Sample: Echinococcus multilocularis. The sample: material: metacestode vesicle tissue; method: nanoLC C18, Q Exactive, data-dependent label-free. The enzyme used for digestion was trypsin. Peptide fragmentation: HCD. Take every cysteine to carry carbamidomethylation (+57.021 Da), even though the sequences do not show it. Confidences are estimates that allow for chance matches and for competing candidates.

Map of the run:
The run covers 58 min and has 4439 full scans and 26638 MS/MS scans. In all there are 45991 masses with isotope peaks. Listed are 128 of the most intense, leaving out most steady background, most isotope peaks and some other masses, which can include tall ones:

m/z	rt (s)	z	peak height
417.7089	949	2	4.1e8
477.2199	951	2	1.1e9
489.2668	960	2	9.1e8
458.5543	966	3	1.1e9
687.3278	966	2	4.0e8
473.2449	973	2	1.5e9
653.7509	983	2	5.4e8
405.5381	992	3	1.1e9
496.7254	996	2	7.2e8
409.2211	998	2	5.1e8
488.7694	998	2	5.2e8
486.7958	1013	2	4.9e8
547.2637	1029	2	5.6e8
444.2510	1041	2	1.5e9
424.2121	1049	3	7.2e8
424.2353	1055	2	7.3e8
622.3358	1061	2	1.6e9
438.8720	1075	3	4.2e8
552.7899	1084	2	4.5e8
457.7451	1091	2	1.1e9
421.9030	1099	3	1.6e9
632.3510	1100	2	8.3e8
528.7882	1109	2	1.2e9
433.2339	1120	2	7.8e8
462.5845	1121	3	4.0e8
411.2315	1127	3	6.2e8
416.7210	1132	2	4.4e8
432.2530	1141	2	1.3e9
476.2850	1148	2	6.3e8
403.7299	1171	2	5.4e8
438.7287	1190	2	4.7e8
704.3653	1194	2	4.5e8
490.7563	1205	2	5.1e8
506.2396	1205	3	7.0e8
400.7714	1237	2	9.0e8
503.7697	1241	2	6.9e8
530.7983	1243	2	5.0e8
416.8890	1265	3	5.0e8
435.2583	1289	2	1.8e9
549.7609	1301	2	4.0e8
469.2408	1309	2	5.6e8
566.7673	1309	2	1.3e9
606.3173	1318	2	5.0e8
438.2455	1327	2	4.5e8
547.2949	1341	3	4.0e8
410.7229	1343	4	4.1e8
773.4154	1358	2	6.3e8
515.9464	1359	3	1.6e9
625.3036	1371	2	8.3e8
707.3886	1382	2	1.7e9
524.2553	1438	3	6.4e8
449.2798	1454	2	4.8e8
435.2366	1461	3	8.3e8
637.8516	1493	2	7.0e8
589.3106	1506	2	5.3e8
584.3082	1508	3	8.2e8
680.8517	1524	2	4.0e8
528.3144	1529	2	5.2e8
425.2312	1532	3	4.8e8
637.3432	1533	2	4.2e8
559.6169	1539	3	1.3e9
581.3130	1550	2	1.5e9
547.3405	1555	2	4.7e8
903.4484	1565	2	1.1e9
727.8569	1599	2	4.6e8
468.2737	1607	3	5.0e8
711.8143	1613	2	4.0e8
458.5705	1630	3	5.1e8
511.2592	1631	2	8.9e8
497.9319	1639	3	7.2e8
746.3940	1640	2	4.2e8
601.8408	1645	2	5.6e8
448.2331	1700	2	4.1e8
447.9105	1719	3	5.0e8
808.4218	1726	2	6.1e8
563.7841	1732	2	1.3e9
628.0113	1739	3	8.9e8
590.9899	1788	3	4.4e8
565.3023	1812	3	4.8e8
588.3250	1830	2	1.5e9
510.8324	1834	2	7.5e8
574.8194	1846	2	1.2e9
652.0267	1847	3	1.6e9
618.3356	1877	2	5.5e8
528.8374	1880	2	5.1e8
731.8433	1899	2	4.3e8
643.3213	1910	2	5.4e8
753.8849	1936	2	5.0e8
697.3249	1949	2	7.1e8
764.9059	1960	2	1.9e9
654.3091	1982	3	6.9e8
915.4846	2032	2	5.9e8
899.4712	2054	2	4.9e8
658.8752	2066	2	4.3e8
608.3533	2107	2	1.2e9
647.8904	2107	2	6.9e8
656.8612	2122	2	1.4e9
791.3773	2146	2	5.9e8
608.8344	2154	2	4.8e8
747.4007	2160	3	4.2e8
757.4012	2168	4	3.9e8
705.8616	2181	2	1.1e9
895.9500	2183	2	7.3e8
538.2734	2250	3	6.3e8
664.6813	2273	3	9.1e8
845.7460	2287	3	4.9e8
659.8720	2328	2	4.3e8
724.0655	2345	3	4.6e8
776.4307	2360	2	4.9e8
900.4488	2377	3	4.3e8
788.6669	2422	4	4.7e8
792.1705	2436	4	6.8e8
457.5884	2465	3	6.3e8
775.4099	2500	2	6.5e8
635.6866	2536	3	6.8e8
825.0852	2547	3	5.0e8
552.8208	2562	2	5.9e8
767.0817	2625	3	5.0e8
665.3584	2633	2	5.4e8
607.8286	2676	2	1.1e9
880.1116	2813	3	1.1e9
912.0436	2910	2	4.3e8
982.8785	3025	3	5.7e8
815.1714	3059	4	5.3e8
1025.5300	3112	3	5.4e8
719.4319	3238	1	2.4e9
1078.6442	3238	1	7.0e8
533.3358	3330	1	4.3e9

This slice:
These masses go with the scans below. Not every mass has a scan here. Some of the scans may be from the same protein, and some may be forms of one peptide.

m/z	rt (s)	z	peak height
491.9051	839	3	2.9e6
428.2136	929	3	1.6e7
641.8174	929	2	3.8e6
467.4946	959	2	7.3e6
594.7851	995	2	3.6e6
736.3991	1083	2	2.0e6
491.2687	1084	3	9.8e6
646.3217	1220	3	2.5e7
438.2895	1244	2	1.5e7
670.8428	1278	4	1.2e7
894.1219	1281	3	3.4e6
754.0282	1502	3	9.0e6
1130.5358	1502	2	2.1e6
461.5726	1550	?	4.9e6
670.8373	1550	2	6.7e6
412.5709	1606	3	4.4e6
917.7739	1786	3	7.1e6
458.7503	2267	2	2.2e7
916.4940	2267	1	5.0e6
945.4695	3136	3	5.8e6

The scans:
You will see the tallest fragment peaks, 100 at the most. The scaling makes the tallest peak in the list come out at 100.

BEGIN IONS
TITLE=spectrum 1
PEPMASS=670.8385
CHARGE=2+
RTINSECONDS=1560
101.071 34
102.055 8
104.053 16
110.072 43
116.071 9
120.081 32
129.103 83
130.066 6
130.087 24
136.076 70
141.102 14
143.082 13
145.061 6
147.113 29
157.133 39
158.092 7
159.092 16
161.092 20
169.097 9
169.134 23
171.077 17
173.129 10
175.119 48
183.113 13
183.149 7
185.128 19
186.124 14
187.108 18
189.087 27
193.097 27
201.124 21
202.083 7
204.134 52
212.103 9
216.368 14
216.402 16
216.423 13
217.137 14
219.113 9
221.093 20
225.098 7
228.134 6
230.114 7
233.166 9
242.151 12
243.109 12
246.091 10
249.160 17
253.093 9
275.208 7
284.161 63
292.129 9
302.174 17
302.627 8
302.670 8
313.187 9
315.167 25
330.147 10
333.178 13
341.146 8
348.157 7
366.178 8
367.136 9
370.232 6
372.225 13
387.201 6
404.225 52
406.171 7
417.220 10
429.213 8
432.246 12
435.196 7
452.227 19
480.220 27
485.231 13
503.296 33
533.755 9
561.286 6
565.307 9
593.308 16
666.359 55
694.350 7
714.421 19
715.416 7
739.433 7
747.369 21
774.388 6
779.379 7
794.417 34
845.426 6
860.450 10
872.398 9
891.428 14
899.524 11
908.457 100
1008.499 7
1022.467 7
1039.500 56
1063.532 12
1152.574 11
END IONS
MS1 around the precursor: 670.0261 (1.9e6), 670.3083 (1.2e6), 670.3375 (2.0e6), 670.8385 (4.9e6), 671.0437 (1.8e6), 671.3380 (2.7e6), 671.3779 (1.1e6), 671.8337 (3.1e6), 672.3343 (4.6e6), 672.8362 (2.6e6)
Fragment annotation:
* 175.12 = y1
* 404.23 = y3
* 503.30 = y4
* 666.36 = y5
* 794.42 = y6
* 908.46 = y7
* 1039.50 = y8
* 1152.57 = y9
* 189.09 = b2
* 302.17 = b3
* 158.09 = y1-NH3
* 387.20 = y3-NH3
* 891.43 = y7-NH3
* 1022.47 = y8-NH3
* 171.08 = b2-H2O
* 284.16 = b3-H2O
* 161.09 = a2
* 406.17 = int NQY
* 101.07 = Q immonium
* 104.05 = M immonium
* 136.08 = Y immonium
Candidate peptides:
1. TSLMNQYVTQR: 99%
From: Ras protein Rab 7a (EmuJ_000244200, A0A087W1M1)

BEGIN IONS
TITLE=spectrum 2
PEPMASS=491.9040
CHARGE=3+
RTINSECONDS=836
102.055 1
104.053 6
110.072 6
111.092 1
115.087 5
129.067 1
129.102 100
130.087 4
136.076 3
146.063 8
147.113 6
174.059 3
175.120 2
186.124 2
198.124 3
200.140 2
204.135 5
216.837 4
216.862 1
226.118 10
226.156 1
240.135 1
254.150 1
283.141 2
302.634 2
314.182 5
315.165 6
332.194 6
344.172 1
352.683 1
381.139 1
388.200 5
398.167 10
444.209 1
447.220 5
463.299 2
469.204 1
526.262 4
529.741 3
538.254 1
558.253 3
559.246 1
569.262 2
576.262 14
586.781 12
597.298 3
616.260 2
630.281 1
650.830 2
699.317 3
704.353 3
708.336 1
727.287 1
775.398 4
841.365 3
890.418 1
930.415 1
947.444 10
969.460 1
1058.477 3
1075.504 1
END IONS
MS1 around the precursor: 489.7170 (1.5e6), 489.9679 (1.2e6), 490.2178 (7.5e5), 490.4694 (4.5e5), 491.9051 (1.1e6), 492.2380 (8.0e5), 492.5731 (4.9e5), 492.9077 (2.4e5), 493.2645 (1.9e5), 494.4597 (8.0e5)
Fragment annotation:
* 147.11 = y1
* 204.14 = y2
* 332.19 = y3
* 447.22 = y4
* 576.26 = y5
* 704.35 = y6
* 352.68 = y6^2
* 775.40 = y7
* 388.20 = y7^2
* 890.42 = y8
* 947.44 = y9
* 1075.50 = y10
* 538.25 = y10^2
* 586.78 = y11^2
* 650.83 = y12^2
* 174.06 = b1
* 699.32 = b6
* 129.10 = y1-H2O
* 130.09 = y1-NH3
* 186.12 = y2-H2O
* 314.18 = y3-H2O
* 315.17 = y3-NH3
* 558.25 = y5-H2O
* 344.17 = y6-NH3^2
* 930.42 = y9-NH3
* 1058.48 = y10-NH3
* 529.74 = y10-NH3^2
* 146.06 = a1
* 283.14 = int PQG
* 398.17 = int PQGD
* 444.21 = int DAKE
* 469.20 = int PQGDA
* 597.30 = int PQGDAK
* 102.06 = E immonium
* 104.05 = M immonium
Candidate peptides:
1. [Acetyl]-MKPQGDAKEDQGK: 99%
From: Heterolocus tagous nuclear ribonucleoprotein A1 (EmuJ_000807100, A0A068Y6U5)

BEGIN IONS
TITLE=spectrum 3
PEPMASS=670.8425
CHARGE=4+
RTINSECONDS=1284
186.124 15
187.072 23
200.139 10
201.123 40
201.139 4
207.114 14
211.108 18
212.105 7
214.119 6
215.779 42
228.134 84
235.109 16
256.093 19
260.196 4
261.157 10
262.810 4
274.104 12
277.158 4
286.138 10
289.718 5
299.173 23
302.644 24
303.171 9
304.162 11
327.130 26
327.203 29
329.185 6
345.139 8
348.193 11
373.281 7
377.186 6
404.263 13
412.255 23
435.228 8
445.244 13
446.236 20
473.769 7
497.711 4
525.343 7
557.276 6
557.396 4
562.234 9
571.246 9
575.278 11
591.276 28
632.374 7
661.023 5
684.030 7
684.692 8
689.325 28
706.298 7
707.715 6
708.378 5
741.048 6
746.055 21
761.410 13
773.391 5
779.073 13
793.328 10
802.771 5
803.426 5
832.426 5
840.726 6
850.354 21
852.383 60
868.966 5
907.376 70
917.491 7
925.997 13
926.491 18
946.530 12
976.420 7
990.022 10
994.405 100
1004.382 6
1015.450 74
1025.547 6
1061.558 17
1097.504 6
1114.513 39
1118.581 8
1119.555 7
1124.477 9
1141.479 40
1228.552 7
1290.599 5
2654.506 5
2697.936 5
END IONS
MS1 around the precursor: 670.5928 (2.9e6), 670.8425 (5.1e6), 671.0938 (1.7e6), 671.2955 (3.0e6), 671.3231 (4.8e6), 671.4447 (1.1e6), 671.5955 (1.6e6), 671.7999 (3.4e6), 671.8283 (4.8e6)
Fragment annotation:
* 404.26 = y3
* 632.37 = y5
* 761.41 = y6
* 946.53 = y8
* 473.77 = y8^2
* 1061.56 = y9
* 868.97 = y15^2
* 926.00 = y16^2
* 990.02 = y17^2
* 1025.55 = y18^2
* 684.03 = y18^3
* 707.72 = y19^3
* 1118.58 = y20^2
* 746.06 = y20^3
* 779.07 = y21^3
* 187.07 = b2
* 274.10 = b3
* 345.14 = b4
* 917.49 = y16-NH3^2
* 256.09 = b3-H2O
* 327.13 = b4-H2O
* 926.49 = y16^2+i
Candidate peptides:
1. DASAVDAAQNARPHTLDGKEIDTKR isolated at M+1: 99%
From: Heterolocus tagous nuclear ribonucleoprotein A1 (EmuJ_000807100, A0A068Y6U5)

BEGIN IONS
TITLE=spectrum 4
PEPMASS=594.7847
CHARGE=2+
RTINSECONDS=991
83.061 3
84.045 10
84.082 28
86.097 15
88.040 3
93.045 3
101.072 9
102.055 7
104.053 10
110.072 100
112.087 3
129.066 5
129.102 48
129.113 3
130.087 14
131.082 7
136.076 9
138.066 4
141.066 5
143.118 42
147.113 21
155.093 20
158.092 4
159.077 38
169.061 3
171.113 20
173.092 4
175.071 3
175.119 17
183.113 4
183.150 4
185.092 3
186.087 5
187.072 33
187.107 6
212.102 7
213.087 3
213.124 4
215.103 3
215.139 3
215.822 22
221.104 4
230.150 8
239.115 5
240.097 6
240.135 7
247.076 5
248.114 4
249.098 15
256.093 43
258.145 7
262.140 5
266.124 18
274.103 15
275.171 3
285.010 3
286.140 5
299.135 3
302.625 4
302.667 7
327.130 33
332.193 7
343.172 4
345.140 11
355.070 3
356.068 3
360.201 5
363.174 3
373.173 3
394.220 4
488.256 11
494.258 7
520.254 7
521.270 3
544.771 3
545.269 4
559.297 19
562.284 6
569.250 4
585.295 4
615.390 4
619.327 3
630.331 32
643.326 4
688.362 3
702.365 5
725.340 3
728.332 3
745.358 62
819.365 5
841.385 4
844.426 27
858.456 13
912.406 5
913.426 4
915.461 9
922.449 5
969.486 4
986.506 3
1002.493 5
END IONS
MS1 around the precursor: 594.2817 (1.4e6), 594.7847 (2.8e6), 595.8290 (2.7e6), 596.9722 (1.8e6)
Fragment annotation:
* 175.12 = y1
* 360.20 = y3
* 488.26 = y4
* 559.30 = y5
* 630.33 = y6
* 745.36 = y7
* 844.43 = y8
* 915.46 = y9
* 1002.49 = y10
* 187.07 = b2
* 274.10 = b3
* 345.14 = b4
* 158.09 = y1-NH3
* 343.17 = y3-NH3
* 728.33 = y7-NH3
* 169.06 = b2-H2O
* 256.09 = b3-H2O
* 327.13 = b4-H2O
* 88.04 = a1
* 159.08 = a2
* 240.14 = int SAV-H2O
* 258.15 = int SAV
* 286.14 = int AVD
* 373.17 = int SAVD
* 84.05 = Q-NH3 immonium
* 101.07 = Q immonium
* 112.09 = R-NH3 immonium
* 129.11 = R immonium
Candidate peptides:
1. DASAVDAAQNAR: 99%
From: Heterolocus tagous nuclear ribonucleoprotein A1 (EmuJ_000807100, A0A068Y6U5)

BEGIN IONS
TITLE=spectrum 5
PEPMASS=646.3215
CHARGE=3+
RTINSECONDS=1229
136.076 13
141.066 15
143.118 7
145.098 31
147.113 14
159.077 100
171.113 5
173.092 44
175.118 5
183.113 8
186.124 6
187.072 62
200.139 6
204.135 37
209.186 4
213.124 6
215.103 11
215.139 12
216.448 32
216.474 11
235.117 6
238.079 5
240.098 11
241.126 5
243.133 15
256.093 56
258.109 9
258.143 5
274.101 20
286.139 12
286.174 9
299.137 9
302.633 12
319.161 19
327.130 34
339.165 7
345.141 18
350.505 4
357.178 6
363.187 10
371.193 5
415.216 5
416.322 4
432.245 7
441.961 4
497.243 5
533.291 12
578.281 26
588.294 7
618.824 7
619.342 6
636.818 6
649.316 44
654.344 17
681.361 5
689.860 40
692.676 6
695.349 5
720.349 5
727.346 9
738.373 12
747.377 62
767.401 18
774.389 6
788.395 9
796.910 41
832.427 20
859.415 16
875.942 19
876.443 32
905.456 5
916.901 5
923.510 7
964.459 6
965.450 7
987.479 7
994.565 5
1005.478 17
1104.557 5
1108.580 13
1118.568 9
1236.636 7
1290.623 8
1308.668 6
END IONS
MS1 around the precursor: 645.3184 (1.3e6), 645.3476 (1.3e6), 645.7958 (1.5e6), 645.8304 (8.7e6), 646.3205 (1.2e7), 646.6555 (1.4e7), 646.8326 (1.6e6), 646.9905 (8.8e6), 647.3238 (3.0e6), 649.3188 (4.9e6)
Relative to scan 4, this peptide measures about 748.39 Da heavier. Shared peaks include that scan's b2, b3 and b4. Moved by the same mass: that scan's y1 to 923.51 (y8 here), y3 to 1108.58 (y10 here), y4 to 1236.64 (y11 here).
Fragment annotation:
* 147.11 = y1
* 204.14 = y2
* 319.16 = y3
* 432.25 = y4
* 533.29 = y5
* 767.40 = y7
* 923.51 = y8
* 1108.58 = y10
* 1236.64 = y11
* 618.82 = y11^2
* 654.34 = y12^2
* 689.86 = y13^2
* 747.38 = y14^2
* 796.91 = y15^2
* 832.43 = y16^2
* 875.94 = y17^2
* 187.07 = b2
* 274.10 = b3
* 345.14 = b4
* 186.12 = y2-H2O
* 415.22 = y4-NH3
* 258.14 = y5-H2O^2
* 681.36 = y13-NH3^2
* 738.37 = y14-H2O^2
* 788.40 = y15-NH3^2
* 256.09 = b3-H2O
* 327.13 = b4-H2O
* 159.08 = a2
* 143.12 = int AV-CO
* 171.11 = int AV
* 215.10 = int VD
* 215.14 = int TL
* 235.12 = int PH
* 258.11 = int DAA
* 286.14 = int AVD
* 357.18 = int AVDA
* 876.44 = y17^2+i
Candidate peptides:
1. DASAVDAAQNARPHTLDGK: 99%
From: Heterolocus tagous nuclear ribonucleoprotein A1 (EmuJ_000807100, A0A068Y6U5)

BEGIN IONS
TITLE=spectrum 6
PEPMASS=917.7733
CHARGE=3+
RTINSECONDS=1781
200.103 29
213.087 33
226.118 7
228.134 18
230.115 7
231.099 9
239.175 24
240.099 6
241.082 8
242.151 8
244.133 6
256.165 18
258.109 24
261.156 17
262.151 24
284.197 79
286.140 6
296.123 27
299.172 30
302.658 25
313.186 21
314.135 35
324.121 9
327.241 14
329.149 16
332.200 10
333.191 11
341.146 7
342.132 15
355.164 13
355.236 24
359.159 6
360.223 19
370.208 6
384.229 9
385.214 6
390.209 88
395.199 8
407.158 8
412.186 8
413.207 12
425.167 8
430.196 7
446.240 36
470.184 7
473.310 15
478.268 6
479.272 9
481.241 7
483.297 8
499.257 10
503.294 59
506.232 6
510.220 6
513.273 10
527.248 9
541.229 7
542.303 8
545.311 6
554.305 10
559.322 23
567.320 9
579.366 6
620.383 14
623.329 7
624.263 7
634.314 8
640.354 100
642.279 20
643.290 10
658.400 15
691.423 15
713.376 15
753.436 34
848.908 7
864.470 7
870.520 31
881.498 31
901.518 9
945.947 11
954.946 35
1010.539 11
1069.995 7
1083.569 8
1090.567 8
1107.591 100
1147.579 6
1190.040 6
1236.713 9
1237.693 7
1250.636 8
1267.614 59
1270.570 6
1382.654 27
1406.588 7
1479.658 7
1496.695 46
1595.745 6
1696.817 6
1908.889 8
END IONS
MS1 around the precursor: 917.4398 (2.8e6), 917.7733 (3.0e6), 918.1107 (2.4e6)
Fragment annotation:
* 262.15 = y2
* 333.19 = y3
* 390.21 = y4
* 503.29 = y5
* 640.35 = y6
* 753.44 = y7
* 881.50 = y8
* 1010.54 = y9
* 1107.59 = y10
* 554.31 = y10^2
* 1267.61 = y11
* 634.31 = y11^2
* 1382.65 = y12
* 1496.70 = y13
* 1595.75 = y14
* 1696.82 = y15
* 848.91 = y15^2
* 1908.89 = y17
* 954.95 = y17^2
* 1070.00 = y19^2
* 284.20 = b3
* 355.24 = b4
* 483.30 = b5
* 713.38 = b7
* 623.33 = y6-NH3
* 864.47 = y8-NH3
* 1090.57 = y10-NH3
* 1479.66 = y13-NH3
* 945.95 = y17-H2O^2
* 1190.04 = y21-NH3^2
* 327.24 = a4
* 200.10 = int AQ
* 213.09 = int PD
* 230.12 = int QE-CO
* 231.10 = int ET
* 240.10 = int QE-H2O
* 242.15 = int QI
* 256.17 = int ALA
* 258.11 = int QE
* 296.12 = int PDT-H2O
* 313.19 = int LAQ
* 314.14 = int PDT
* 324.12 = int EPD-H2O
* 329.15 = int AQE
* 341.15 = int QET-H2O
* 342.13 = int EPD
* 355.16 = int PEQ
* 359.16 = int QET
* 413.21 = int PDTV
* 430.20 = int AQET
* 527.25 = int PDTVN
Candidate peptides:
1. VALAQETEPDTVNDCPEQIHLGASR isolated at M+1: 99%
From: Ras protein Rab 7a (EmuJ_000244200, A0A087W1M1)

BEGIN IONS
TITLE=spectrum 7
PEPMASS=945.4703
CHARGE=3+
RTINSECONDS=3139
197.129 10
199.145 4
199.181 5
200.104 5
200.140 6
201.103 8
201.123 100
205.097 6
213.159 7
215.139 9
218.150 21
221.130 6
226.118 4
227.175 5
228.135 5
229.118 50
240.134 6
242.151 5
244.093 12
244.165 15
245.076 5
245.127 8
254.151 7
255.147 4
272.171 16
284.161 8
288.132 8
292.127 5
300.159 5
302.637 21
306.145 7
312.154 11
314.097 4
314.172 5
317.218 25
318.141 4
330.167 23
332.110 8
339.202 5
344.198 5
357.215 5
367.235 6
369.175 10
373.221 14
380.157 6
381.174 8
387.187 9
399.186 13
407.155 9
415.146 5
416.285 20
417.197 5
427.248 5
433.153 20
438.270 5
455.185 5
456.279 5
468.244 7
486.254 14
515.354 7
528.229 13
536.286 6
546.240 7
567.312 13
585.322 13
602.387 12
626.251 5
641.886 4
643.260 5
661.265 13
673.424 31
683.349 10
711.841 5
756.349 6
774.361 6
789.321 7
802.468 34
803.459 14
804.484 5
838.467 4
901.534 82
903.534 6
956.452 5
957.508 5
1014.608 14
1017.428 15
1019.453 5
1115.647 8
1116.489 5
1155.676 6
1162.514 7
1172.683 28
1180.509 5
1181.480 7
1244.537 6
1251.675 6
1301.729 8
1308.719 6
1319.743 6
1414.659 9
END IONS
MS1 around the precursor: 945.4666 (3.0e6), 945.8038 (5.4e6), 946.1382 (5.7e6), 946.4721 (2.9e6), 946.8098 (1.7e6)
Fragment annotation:
* 218.15 = y2
* 317.22 = y3
* 416.29 = y4
* 515.35 = y5
* 602.39 = y6
* 673.42 = y7
* 802.47 = y8
* 901.53 = y9
* 1014.61 = y10
* 1172.68 = y12
* 1319.74 = y13
* 229.12 = b2
* 330.17 = b3
* 417.20 = b4
* 546.24 = b5
* 661.27 = b6
* 774.36 = b7
* 1017.43 = b9
* 1180.51 = b10
* 200.14 = y2-H2O
* 1155.68 = y12-NH3
* 1301.73 = y13-H2O
* 312.15 = b3-H2O
* 399.19 = b4-H2O
* 528.23 = b5-H2O
* 643.26 = b6-H2O
* 756.35 = b7-H2O
* 201.12 = a2
* 197.13 = int IT-H2O
* 199.15 = int VV
* 205.10 = int FG
* 213.16 = int IV
* 215.14 = int IT
* 228.14 = int LN
* 244.09 = int NE
* 245.08 = int ED
* 288.13 = int TFG-H2O
* 306.15 = int TFG
* 314.10 = int SED-H2O
* 332.11 = int SED
* 357.22 = int ASVV
* 387.19 = int VEAS
* 407.16 = int NEY
* 433.15 = int TSED
Candidate peptides:
1. DITSEDLNEYFSTFGTIVEASVVVAK: 99%
From: Heterolocus tagous nuclear ribonucleoprotein A1 (EmuJ_000807100, A0A068Y6U5)

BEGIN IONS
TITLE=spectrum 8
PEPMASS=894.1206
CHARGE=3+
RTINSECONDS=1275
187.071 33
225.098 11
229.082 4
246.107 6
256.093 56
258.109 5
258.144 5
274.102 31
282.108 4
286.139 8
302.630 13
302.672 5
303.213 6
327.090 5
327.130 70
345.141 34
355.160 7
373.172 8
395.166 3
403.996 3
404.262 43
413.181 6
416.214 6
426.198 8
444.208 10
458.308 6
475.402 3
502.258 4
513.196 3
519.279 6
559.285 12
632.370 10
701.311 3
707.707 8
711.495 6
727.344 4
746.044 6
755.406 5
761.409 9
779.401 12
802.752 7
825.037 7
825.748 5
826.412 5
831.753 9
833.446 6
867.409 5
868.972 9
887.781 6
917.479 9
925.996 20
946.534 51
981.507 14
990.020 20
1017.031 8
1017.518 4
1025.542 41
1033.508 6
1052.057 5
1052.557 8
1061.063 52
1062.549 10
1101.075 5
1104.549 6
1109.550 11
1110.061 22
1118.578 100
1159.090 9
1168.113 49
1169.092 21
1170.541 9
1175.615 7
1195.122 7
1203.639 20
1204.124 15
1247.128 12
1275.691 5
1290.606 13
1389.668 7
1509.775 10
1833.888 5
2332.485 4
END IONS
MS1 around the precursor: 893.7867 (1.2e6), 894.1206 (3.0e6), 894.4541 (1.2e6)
Fragment annotation:
* 303.21 = y2
* 404.26 = y3
* 519.28 = y4
* 632.37 = y5
* 761.41 = y6
* 946.53 = y8
* 1275.69 = y11
* 1509.78 = y13
* 755.41 = y13^2
* 833.45 = y14^2
* 868.97 = y15^2
* 926.00 = y16^2
* 990.02 = y17^2
* 1025.54 = y18^2
* 1061.06 = y19^2
* 1118.58 = y20^2
* 1168.11 = y21^2
* 1203.64 = y22^2
* 802.75 = y22^3
* 1247.13 = y23^2
* 187.07 = b2
* 274.10 = b3
* 345.14 = b4
* 444.21 = b5
* 701.31 = b8
* 1170.54 = b12
* 867.41 = b17^2
* 502.26 = y4-NH3
* 917.48 = y16-NH3^2
* 981.51 = y17-NH3^2
* 1017.03 = y18-NH3^2
* 1052.06 = y19-H2O^2
* 1052.56 = y19-NH3^2
* 1109.55 = y20-H2O^2
* 1110.06 = y20-NH3^2
* 1159.09 = y21-H2O^2
* 1195.12 = y22-NH3^2
* 256.09 = b3-H2O
* 327.13 = b4-H2O
* 426.20 = b5-H2O
* 246.11 = a3
* 416.21 = a5
* 887.78 = precursor-H2O^3
* 258.11 = int DAA
* 258.14 = int KE
* 286.14 = int AVD
* 373.17 = int SAVD
Candidate peptides:
1. DASAVDAAQNARPHTLDGKEIDTKR isolated at M+1: 99%
From: Heterolocus tagous nuclear ribonucleoprotein A1 (EmuJ_000807100, A0A068Y6U5)

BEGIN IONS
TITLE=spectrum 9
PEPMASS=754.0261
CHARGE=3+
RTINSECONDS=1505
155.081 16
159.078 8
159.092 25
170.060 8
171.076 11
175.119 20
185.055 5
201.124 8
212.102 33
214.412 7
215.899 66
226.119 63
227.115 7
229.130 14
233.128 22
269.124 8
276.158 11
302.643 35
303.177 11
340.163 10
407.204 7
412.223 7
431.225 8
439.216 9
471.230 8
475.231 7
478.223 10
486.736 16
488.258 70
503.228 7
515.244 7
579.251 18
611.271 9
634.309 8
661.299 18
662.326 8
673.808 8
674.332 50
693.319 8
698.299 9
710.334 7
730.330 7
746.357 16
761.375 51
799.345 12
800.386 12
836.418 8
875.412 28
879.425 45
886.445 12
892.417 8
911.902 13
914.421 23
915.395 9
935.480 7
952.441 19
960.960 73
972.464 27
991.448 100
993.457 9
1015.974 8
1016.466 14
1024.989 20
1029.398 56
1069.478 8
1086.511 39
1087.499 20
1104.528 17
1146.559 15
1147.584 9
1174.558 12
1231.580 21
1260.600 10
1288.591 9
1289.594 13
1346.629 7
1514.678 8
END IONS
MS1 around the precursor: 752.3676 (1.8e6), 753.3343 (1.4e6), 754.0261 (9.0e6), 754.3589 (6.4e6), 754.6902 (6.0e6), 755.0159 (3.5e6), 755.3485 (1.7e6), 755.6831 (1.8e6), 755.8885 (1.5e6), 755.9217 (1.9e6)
Fragment annotation:
* 175.12 = y1
* 303.18 = y2
* 488.26 = y4
* 674.33 = y5
* 761.38 = y6
* 875.41 = y7
* 972.46 = y8
* 486.74 = y8^2
* 515.24 = y9^2
* 1086.51 = y10
* 1346.63 = y12
* 673.81 = y12^2
* 879.43 = y16^2
* 960.96 = y17^2
* 1024.99 = y18^2
* 212.10 = b3
* 340.16 = b4
* 503.23 = b5
* 746.36 = b7
* 1174.56 = b11
* 1231.58 = b12
* 1288.59 = b13
* 471.23 = y4-NH3
* 478.22 = y8-NH3^2
* 1069.48 = y10-NH3
* 952.44 = y17-NH3^2
* 1015.97 = y18-H2O^2
* 1016.47 = y18-NH3^2
* 475.23 = a5
* 155.08 = int GP
* 226.12 = int PQ
* 269.12 = int GPN
* 407.20 = int YSR
* 159.09 = W immonium
* 1289.59 = b13+i
Candidate peptides:
1. GGPQYSRPAPYGGPNSWGQQR: 99%
From: Heterolocus tagous nuclear ribonucleoprotein A1 (EmuJ_000807100, A0A068Y6U5)
Another precursor seems to contribute: YNRDLVDDIKDDTSGDYEK [z=3] - y3 439.22, b5 662.33, y6 698.30, y7 799.35, b8 991.45, y9 1029.40, b9 1104.53

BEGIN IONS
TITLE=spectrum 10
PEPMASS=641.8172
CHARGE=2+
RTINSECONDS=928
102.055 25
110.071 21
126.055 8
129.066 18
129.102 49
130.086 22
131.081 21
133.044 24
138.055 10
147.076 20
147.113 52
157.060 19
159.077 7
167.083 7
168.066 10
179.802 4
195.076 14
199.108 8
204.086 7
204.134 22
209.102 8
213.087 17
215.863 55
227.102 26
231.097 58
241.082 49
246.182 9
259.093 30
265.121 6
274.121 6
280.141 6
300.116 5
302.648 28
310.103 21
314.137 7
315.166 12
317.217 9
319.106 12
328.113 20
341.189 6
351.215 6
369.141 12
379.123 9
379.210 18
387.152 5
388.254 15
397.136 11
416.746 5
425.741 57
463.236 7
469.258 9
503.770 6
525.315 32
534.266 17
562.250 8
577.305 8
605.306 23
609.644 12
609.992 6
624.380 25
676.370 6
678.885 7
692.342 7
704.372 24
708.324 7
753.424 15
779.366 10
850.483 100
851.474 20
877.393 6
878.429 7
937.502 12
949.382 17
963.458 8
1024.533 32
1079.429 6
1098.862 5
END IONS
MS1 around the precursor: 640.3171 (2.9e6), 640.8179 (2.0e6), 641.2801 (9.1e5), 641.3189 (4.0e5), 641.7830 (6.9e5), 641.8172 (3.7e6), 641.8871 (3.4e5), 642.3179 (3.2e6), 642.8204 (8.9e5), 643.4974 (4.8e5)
Fragment annotation:
* 147.11 = y1
* 246.18 = y2
* 317.22 = y3
* 388.25 = y4
* 525.32 = y5
* 624.38 = y6
* 753.42 = y7
* 850.48 = y8
* 425.74 = y8^2
* 937.50 = y9
* 469.26 = y9^2
* 1024.53 = y10
* 259.09 = b2
* 129.10 = y1-H2O
* 130.09 = y1-NH3
* 503.77 = y10-H2O^2
* 241.08 = b2-H2O
* 328.11 = b3-H2O
* 102.06 = a1
* 231.10 = a2
* 199.11 = int PE-CO
* 209.10 = int HA
* 227.10 = int PE
* 280.14 = int HAA
* 314.14 = int SPE
* 379.21 = int VHAA
* 534.27 = int PEVHA
* 605.31 = int PEVHAA
* 110.07 = H immonium
Candidate peptides:
1. EESSPEVHAAVK: 99%
From: Heterolocus tagous nuclear ribonucleoprotein A1 (EmuJ_000807100, A0A068Y6U5)

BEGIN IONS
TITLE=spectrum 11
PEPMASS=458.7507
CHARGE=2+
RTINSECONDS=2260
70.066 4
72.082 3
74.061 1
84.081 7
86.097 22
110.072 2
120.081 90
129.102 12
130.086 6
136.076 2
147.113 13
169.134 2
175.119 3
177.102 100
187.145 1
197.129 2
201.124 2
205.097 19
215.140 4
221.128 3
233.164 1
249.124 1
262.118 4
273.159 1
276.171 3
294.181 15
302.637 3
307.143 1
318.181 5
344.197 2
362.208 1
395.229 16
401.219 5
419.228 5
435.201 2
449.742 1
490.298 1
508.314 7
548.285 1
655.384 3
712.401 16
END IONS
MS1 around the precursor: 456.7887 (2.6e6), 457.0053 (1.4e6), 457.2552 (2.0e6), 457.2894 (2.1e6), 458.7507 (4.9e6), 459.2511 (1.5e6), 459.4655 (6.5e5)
Fragment annotation:
* 147.11 = y1
* 294.18 = y2
* 395.23 = y3
* 508.31 = y4
* 655.38 = y5
* 712.40 = y6
* 205.10 = b2
* 262.12 = b3
* 129.10 = y1-H2O
* 130.09 = y1-NH3
* 276.17 = y2-H2O
* 490.30 = y4-H2O
* 177.10 = a2
* 449.74 = precursor-H2O^2
* 187.15 = int IT-CO
* 197.13 = int IT-H2O
* 215.14 = int IT
* 221.13 = int TF-CO
* 249.12 = int TF
* 318.18 = int GFI
* 344.20 = int FIT-H2O
* 362.21 = int FIT
* 419.23 = int GFIT
* 74.06 = T immonium
* 84.08 = K-NH3 immonium
* 86.10 = L/I immonium
* 120.08 = F immonium
Candidate peptides:
1. GFGFITFK: 99%
From: Heterolocus tagous nuclear ribonucleoprotein A1 (EmuJ_000807100, A0A068Y6U5)

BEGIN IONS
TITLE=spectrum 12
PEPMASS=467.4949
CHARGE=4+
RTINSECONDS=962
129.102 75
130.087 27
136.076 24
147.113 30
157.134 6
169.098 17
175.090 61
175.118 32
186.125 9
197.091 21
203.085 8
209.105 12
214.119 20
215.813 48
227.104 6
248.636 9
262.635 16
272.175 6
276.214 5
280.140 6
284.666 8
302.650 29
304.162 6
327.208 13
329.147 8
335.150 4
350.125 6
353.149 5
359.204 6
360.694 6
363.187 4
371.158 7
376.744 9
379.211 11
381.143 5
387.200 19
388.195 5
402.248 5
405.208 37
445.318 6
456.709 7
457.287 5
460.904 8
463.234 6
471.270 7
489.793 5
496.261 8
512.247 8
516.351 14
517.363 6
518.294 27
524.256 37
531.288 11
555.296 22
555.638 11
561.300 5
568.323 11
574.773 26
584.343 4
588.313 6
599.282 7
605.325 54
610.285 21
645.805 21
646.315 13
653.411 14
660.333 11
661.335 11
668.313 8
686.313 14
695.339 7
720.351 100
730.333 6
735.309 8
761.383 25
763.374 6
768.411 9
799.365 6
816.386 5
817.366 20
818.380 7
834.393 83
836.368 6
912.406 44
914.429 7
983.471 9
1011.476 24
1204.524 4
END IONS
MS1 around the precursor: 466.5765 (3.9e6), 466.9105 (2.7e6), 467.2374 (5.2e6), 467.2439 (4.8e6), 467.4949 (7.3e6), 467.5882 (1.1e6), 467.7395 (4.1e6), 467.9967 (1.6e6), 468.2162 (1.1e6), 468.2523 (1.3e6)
Fragment annotation:
* 147.11 = y1
* 445.32 = y4
* 516.35 = y5
* 653.41 = y6
* 327.21 = y6^2
* 376.74 = y7^2
* 489.79 = y9^2
* 555.30 = y15^3
* 203.09 = b2
* 129.10 = y1-H2O
* 130.09 = y1-NH3
* 175.09 = a2
Candidate peptides:
1. AMPREESSPEVHAAVKK isolated at M+1: 90%
From: Heterolocus tagous nuclear ribonucleoprotein A1 (EmuJ_000807100, A0A068Y6U5)

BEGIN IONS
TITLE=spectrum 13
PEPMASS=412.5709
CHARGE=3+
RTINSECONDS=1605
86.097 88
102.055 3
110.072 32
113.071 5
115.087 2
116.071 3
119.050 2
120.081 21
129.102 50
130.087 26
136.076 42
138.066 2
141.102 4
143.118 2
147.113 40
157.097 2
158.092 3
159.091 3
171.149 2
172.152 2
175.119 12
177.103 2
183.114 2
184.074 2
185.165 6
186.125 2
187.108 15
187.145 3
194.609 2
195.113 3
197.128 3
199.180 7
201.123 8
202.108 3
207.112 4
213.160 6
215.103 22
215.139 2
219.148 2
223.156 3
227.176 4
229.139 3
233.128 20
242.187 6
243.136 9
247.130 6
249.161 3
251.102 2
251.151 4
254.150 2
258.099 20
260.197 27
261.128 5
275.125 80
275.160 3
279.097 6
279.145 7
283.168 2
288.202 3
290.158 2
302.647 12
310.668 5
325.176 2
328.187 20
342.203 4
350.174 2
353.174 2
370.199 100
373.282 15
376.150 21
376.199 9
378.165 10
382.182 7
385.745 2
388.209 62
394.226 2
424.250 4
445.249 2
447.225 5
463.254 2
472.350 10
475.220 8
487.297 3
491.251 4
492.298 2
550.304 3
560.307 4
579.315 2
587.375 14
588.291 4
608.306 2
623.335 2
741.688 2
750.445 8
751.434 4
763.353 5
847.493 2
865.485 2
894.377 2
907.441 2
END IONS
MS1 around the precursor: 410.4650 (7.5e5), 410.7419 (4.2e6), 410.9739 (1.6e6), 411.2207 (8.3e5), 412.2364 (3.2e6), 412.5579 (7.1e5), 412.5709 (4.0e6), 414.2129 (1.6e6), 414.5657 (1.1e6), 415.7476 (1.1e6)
Fragment annotation: -
Candidate peptides: no reliable match

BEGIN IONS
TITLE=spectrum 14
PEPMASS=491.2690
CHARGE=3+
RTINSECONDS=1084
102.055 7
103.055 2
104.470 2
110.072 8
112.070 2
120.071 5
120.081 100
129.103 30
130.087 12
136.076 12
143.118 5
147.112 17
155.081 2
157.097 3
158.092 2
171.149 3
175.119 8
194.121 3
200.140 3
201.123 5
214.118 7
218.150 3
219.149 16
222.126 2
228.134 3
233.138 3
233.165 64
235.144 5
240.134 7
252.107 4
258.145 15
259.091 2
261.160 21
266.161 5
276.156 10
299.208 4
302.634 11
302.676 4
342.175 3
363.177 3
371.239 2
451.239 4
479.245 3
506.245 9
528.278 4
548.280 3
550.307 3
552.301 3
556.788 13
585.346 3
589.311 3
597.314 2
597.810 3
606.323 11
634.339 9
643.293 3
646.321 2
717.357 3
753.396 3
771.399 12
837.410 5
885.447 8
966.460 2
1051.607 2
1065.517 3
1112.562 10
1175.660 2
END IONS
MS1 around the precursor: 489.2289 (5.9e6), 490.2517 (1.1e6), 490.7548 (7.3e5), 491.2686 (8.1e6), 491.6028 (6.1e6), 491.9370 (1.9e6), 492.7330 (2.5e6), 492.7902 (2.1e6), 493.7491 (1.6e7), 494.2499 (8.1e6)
Fragment annotation:
* 147.11 = y1
* 276.16 = y2
* 506.25 = y4
* 634.34 = y5
* 771.40 = y6
* 885.45 = y7
* 528.28 = y9^2
* 1112.56 = y10
* 556.79 = y10^2
* 606.32 = y11^2
* 261.16 = b2
* 129.10 = y1-H2O
* 130.09 = y1-NH3
* 258.15 = y2-H2O
* 753.40 = y6-H2O
* 548.28 = y10-NH3^2
* 597.31 = y11-H2O^2
* 597.81 = y11-NH3^2
* 233.17 = a2
* 157.10 = int VG
* 200.14 = int IN-CO
* 214.12 = int VGG
* 228.13 = int IN
* 252.11 = int NH
* 259.09 = int EE
* 266.16 = int HK
* 342.18 = int GGIN
* 102.06 = E immonium
* 110.07 = H immonium
* 120.08 = F immonium
Candidate peptides:
1. LFVGGINHKTEEK: 99%
From: Heterolocus tagous nuclear ribonucleoprotein A1 (EmuJ_000807100, A0A068Y6U5)

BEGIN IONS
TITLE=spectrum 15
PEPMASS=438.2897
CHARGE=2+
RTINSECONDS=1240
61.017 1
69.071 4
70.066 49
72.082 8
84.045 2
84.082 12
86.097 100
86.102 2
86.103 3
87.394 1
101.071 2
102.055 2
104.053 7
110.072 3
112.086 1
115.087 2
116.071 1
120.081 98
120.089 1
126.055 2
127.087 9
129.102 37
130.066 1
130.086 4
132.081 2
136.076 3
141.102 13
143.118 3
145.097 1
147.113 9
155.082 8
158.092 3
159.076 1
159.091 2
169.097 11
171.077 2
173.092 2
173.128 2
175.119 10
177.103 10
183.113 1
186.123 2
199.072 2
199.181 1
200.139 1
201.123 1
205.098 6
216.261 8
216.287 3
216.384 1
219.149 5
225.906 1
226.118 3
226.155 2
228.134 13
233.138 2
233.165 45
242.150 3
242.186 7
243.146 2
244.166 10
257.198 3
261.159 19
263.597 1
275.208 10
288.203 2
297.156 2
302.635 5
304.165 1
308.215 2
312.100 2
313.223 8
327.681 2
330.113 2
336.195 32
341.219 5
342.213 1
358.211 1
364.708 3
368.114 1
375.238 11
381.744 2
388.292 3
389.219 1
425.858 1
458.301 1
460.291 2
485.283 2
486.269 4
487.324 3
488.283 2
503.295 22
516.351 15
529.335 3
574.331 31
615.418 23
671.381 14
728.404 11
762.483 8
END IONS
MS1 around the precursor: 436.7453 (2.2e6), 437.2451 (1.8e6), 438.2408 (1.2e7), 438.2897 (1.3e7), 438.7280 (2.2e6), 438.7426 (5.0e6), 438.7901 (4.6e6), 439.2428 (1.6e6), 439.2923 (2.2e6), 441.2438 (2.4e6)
Fragment annotation:
* 147.11 = y1
* 275.21 = y2
* 388.29 = y3
* 516.35 = y5
* 615.42 = y6
* 308.22 = y6^2
* 762.48 = y7
* 381.74 = y7^2
* 261.16 = b2
* 488.28 = b5
* 129.10 = y1-H2O
* 130.09 = y1-NH3
* 257.20 = y2-H2O
* 243.15 = b2-H2O
* 342.21 = b3-H2O
* 233.17 = a2
* 460.29 = a5
* 228.13 = int VGA
* 242.15 = int GAL
* 242.19 = int LK
* 304.17 = int FVG
* 313.22 = int ALK
* 341.22 = int VGAL
* 72.08 = V immonium
* 84.08 = K-NH3 immonium
* 86.10 = L/I immonium
* 120.08 = F immonium
Candidate peptides:
1. IFVGALKK: 99%
From: Heterolocus tagous nuclear ribonucleoprotein A1 (EmuJ_000807100, A0A068Y6U5)

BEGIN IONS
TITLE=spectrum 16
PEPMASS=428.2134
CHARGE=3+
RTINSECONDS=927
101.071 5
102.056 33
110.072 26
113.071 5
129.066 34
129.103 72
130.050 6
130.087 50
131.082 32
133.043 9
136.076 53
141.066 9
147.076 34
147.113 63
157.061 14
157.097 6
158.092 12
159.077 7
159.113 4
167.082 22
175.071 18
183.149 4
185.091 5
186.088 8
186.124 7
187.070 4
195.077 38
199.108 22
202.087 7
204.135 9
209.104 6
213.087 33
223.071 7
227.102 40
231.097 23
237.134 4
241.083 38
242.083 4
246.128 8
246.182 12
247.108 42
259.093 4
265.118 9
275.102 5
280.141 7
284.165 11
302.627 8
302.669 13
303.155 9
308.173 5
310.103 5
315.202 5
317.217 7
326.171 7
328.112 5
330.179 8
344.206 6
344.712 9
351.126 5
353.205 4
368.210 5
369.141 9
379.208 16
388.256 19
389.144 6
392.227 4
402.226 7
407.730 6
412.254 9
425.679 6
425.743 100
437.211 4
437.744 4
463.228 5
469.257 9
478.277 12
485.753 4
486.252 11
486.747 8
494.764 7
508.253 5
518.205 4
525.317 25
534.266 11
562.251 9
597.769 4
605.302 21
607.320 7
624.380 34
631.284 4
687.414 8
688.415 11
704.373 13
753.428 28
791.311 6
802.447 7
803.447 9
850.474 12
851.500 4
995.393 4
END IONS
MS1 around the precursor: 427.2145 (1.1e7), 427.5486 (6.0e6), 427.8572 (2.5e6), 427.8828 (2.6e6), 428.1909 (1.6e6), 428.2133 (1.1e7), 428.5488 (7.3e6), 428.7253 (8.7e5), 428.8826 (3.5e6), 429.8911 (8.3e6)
Same neutral mass as scan 10, in a different charge state and at about the same time. The peaks in common include scan 10's y3, y4, y5, y6, y7, y8, y8^2 and y9^2.
Fragment annotation:
* 147.11 = y1
* 246.18 = y2
* 317.22 = y3
* 159.11 = y3^2
* 388.26 = y4
* 525.32 = y5
* 624.38 = y6
* 753.43 = y7
* 850.47 = y8
* 425.74 = y8^2
* 469.26 = y9^2
* 259.09 = b2
* 129.10 = y1-H2O
* 130.09 = y1-NH3
* 368.21 = y7-H2O^2
* 241.08 = b2-H2O
* 328.11 = b3-H2O
* 102.06 = a1
* 231.10 = a2
* 280.14 = int HAA
* 308.17 = int VHA
* 326.17 = int PEV
* 379.21 = int VHAA
* 437.21 = int EVHA
* 463.23 = int PEVH
* 534.27 = int PEVHA
* 605.30 = int PEVHAA
* 110.07 = H immonium
* 242.08 = b2-H2O+i
Candidate peptides:
1. EESSPEVHAAVK: 99%
From: Heterolocus tagous nuclear ribonucleoprotein A1 (EmuJ_000807100, A0A068Y6U5)

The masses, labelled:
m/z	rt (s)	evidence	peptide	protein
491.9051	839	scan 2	[Acetyl]-MKPQGDAKEDQGK	Heterolocus tagous nuclear ribonucleoprotein A1 (A0A068Y6U5)
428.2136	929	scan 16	EESSPEVHAAVK	Heterolocus tagous nuclear ribonucleoprotein A1 (A0A068Y6U5)
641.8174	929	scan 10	EESSPEVHAAVK	Heterolocus tagous nuclear ribonucleoprotein A1 (A0A068Y6U5)
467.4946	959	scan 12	AMPREESSPEVHAAVKK isolated at M+1	Heterolocus tagous nuclear ribonucleoprotein A1 (A0A068Y6U5)
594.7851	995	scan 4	DASAVDAAQNAR	Heterolocus tagous nuclear ribonucleoprotein A1 (A0A068Y6U5)
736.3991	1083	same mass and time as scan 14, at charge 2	LFVGGINHKTEEK	Heterolocus tagous nuclear ribonucleoprotein A1 (A0A068Y6U5)
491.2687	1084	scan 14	LFVGGINHKTEEK	Heterolocus tagous nuclear ribonucleoprotein A1 (A0A068Y6U5)
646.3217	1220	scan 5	DASAVDAAQNARPHTLDGK	Heterolocus tagous nuclear ribonucleoprotein A1 (A0A068Y6U5)
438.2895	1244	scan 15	IFVGALKK	Heterolocus tagous nuclear ribonucleoprotein A1 (A0A068Y6U5)
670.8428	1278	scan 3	DASAVDAAQNARPHTLDGKEIDTKR isolated at M+1	Heterolocus tagous nuclear ribonucleoprotein A1 (A0A068Y6U5)
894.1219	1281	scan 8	DASAVDAAQNARPHTLDGKEIDTKR isolated at M+1	Heterolocus tagous nuclear ribonucleoprotein A1 (A0A068Y6U5)
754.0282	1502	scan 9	GGPQYSRPAPYGGPNSWGQQR	Heterolocus tagous nuclear ribonucleoprotein A1 (A0A068Y6U5)
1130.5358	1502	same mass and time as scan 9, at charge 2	GGPQYSRPAPYGGPNSWGQQR	Heterolocus tagous nuclear ribonucleoprotein A1 (A0A068Y6U5)
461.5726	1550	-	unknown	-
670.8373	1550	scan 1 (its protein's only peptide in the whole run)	TSLMNQYVTQR	Ras protein Rab 7a (A0A087W1M1) (rests on one peptide)
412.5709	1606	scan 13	unknown	-
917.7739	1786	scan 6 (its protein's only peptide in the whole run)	VALAQETEPDTVNDCPEQIHLGASR isolated at M+1	Ras protein Rab 7a (A0A087W1M1) (rests on one peptide)
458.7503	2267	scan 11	GFGFITFK	Heterolocus tagous nuclear ribonucleoprotein A1 (A0A068Y6U5)
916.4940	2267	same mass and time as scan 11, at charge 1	GFGFITFK	Heterolocus tagous nuclear ribonucleoprotein A1 (A0A068Y6U5)
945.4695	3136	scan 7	DITSEDLNEYFSTFGTIVEASVVVAK	Heterolocus tagous nuclear ribonucleoprotein A1 (A0A068Y6U5)

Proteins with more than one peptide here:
- Scans 1 and 6: 2 peptides of Ras protein Rab 7a (EmuJ_000244200, A0A087W1M1). These scans cover residues 23-33 and 173-197 of its 206 residues.
- Scans 2, 3, 4, 5, 7, 8, 9, 10, 11, 12, 14, 15 and 16: 11 peptides of Heterolocus tagous nuclear ribonucleoprotein A1 (EmuJ_000807100, A0A068Y6U5). These scans cover residues 1-13, 15-27, 55-138 and 267-287 of its 287 residues.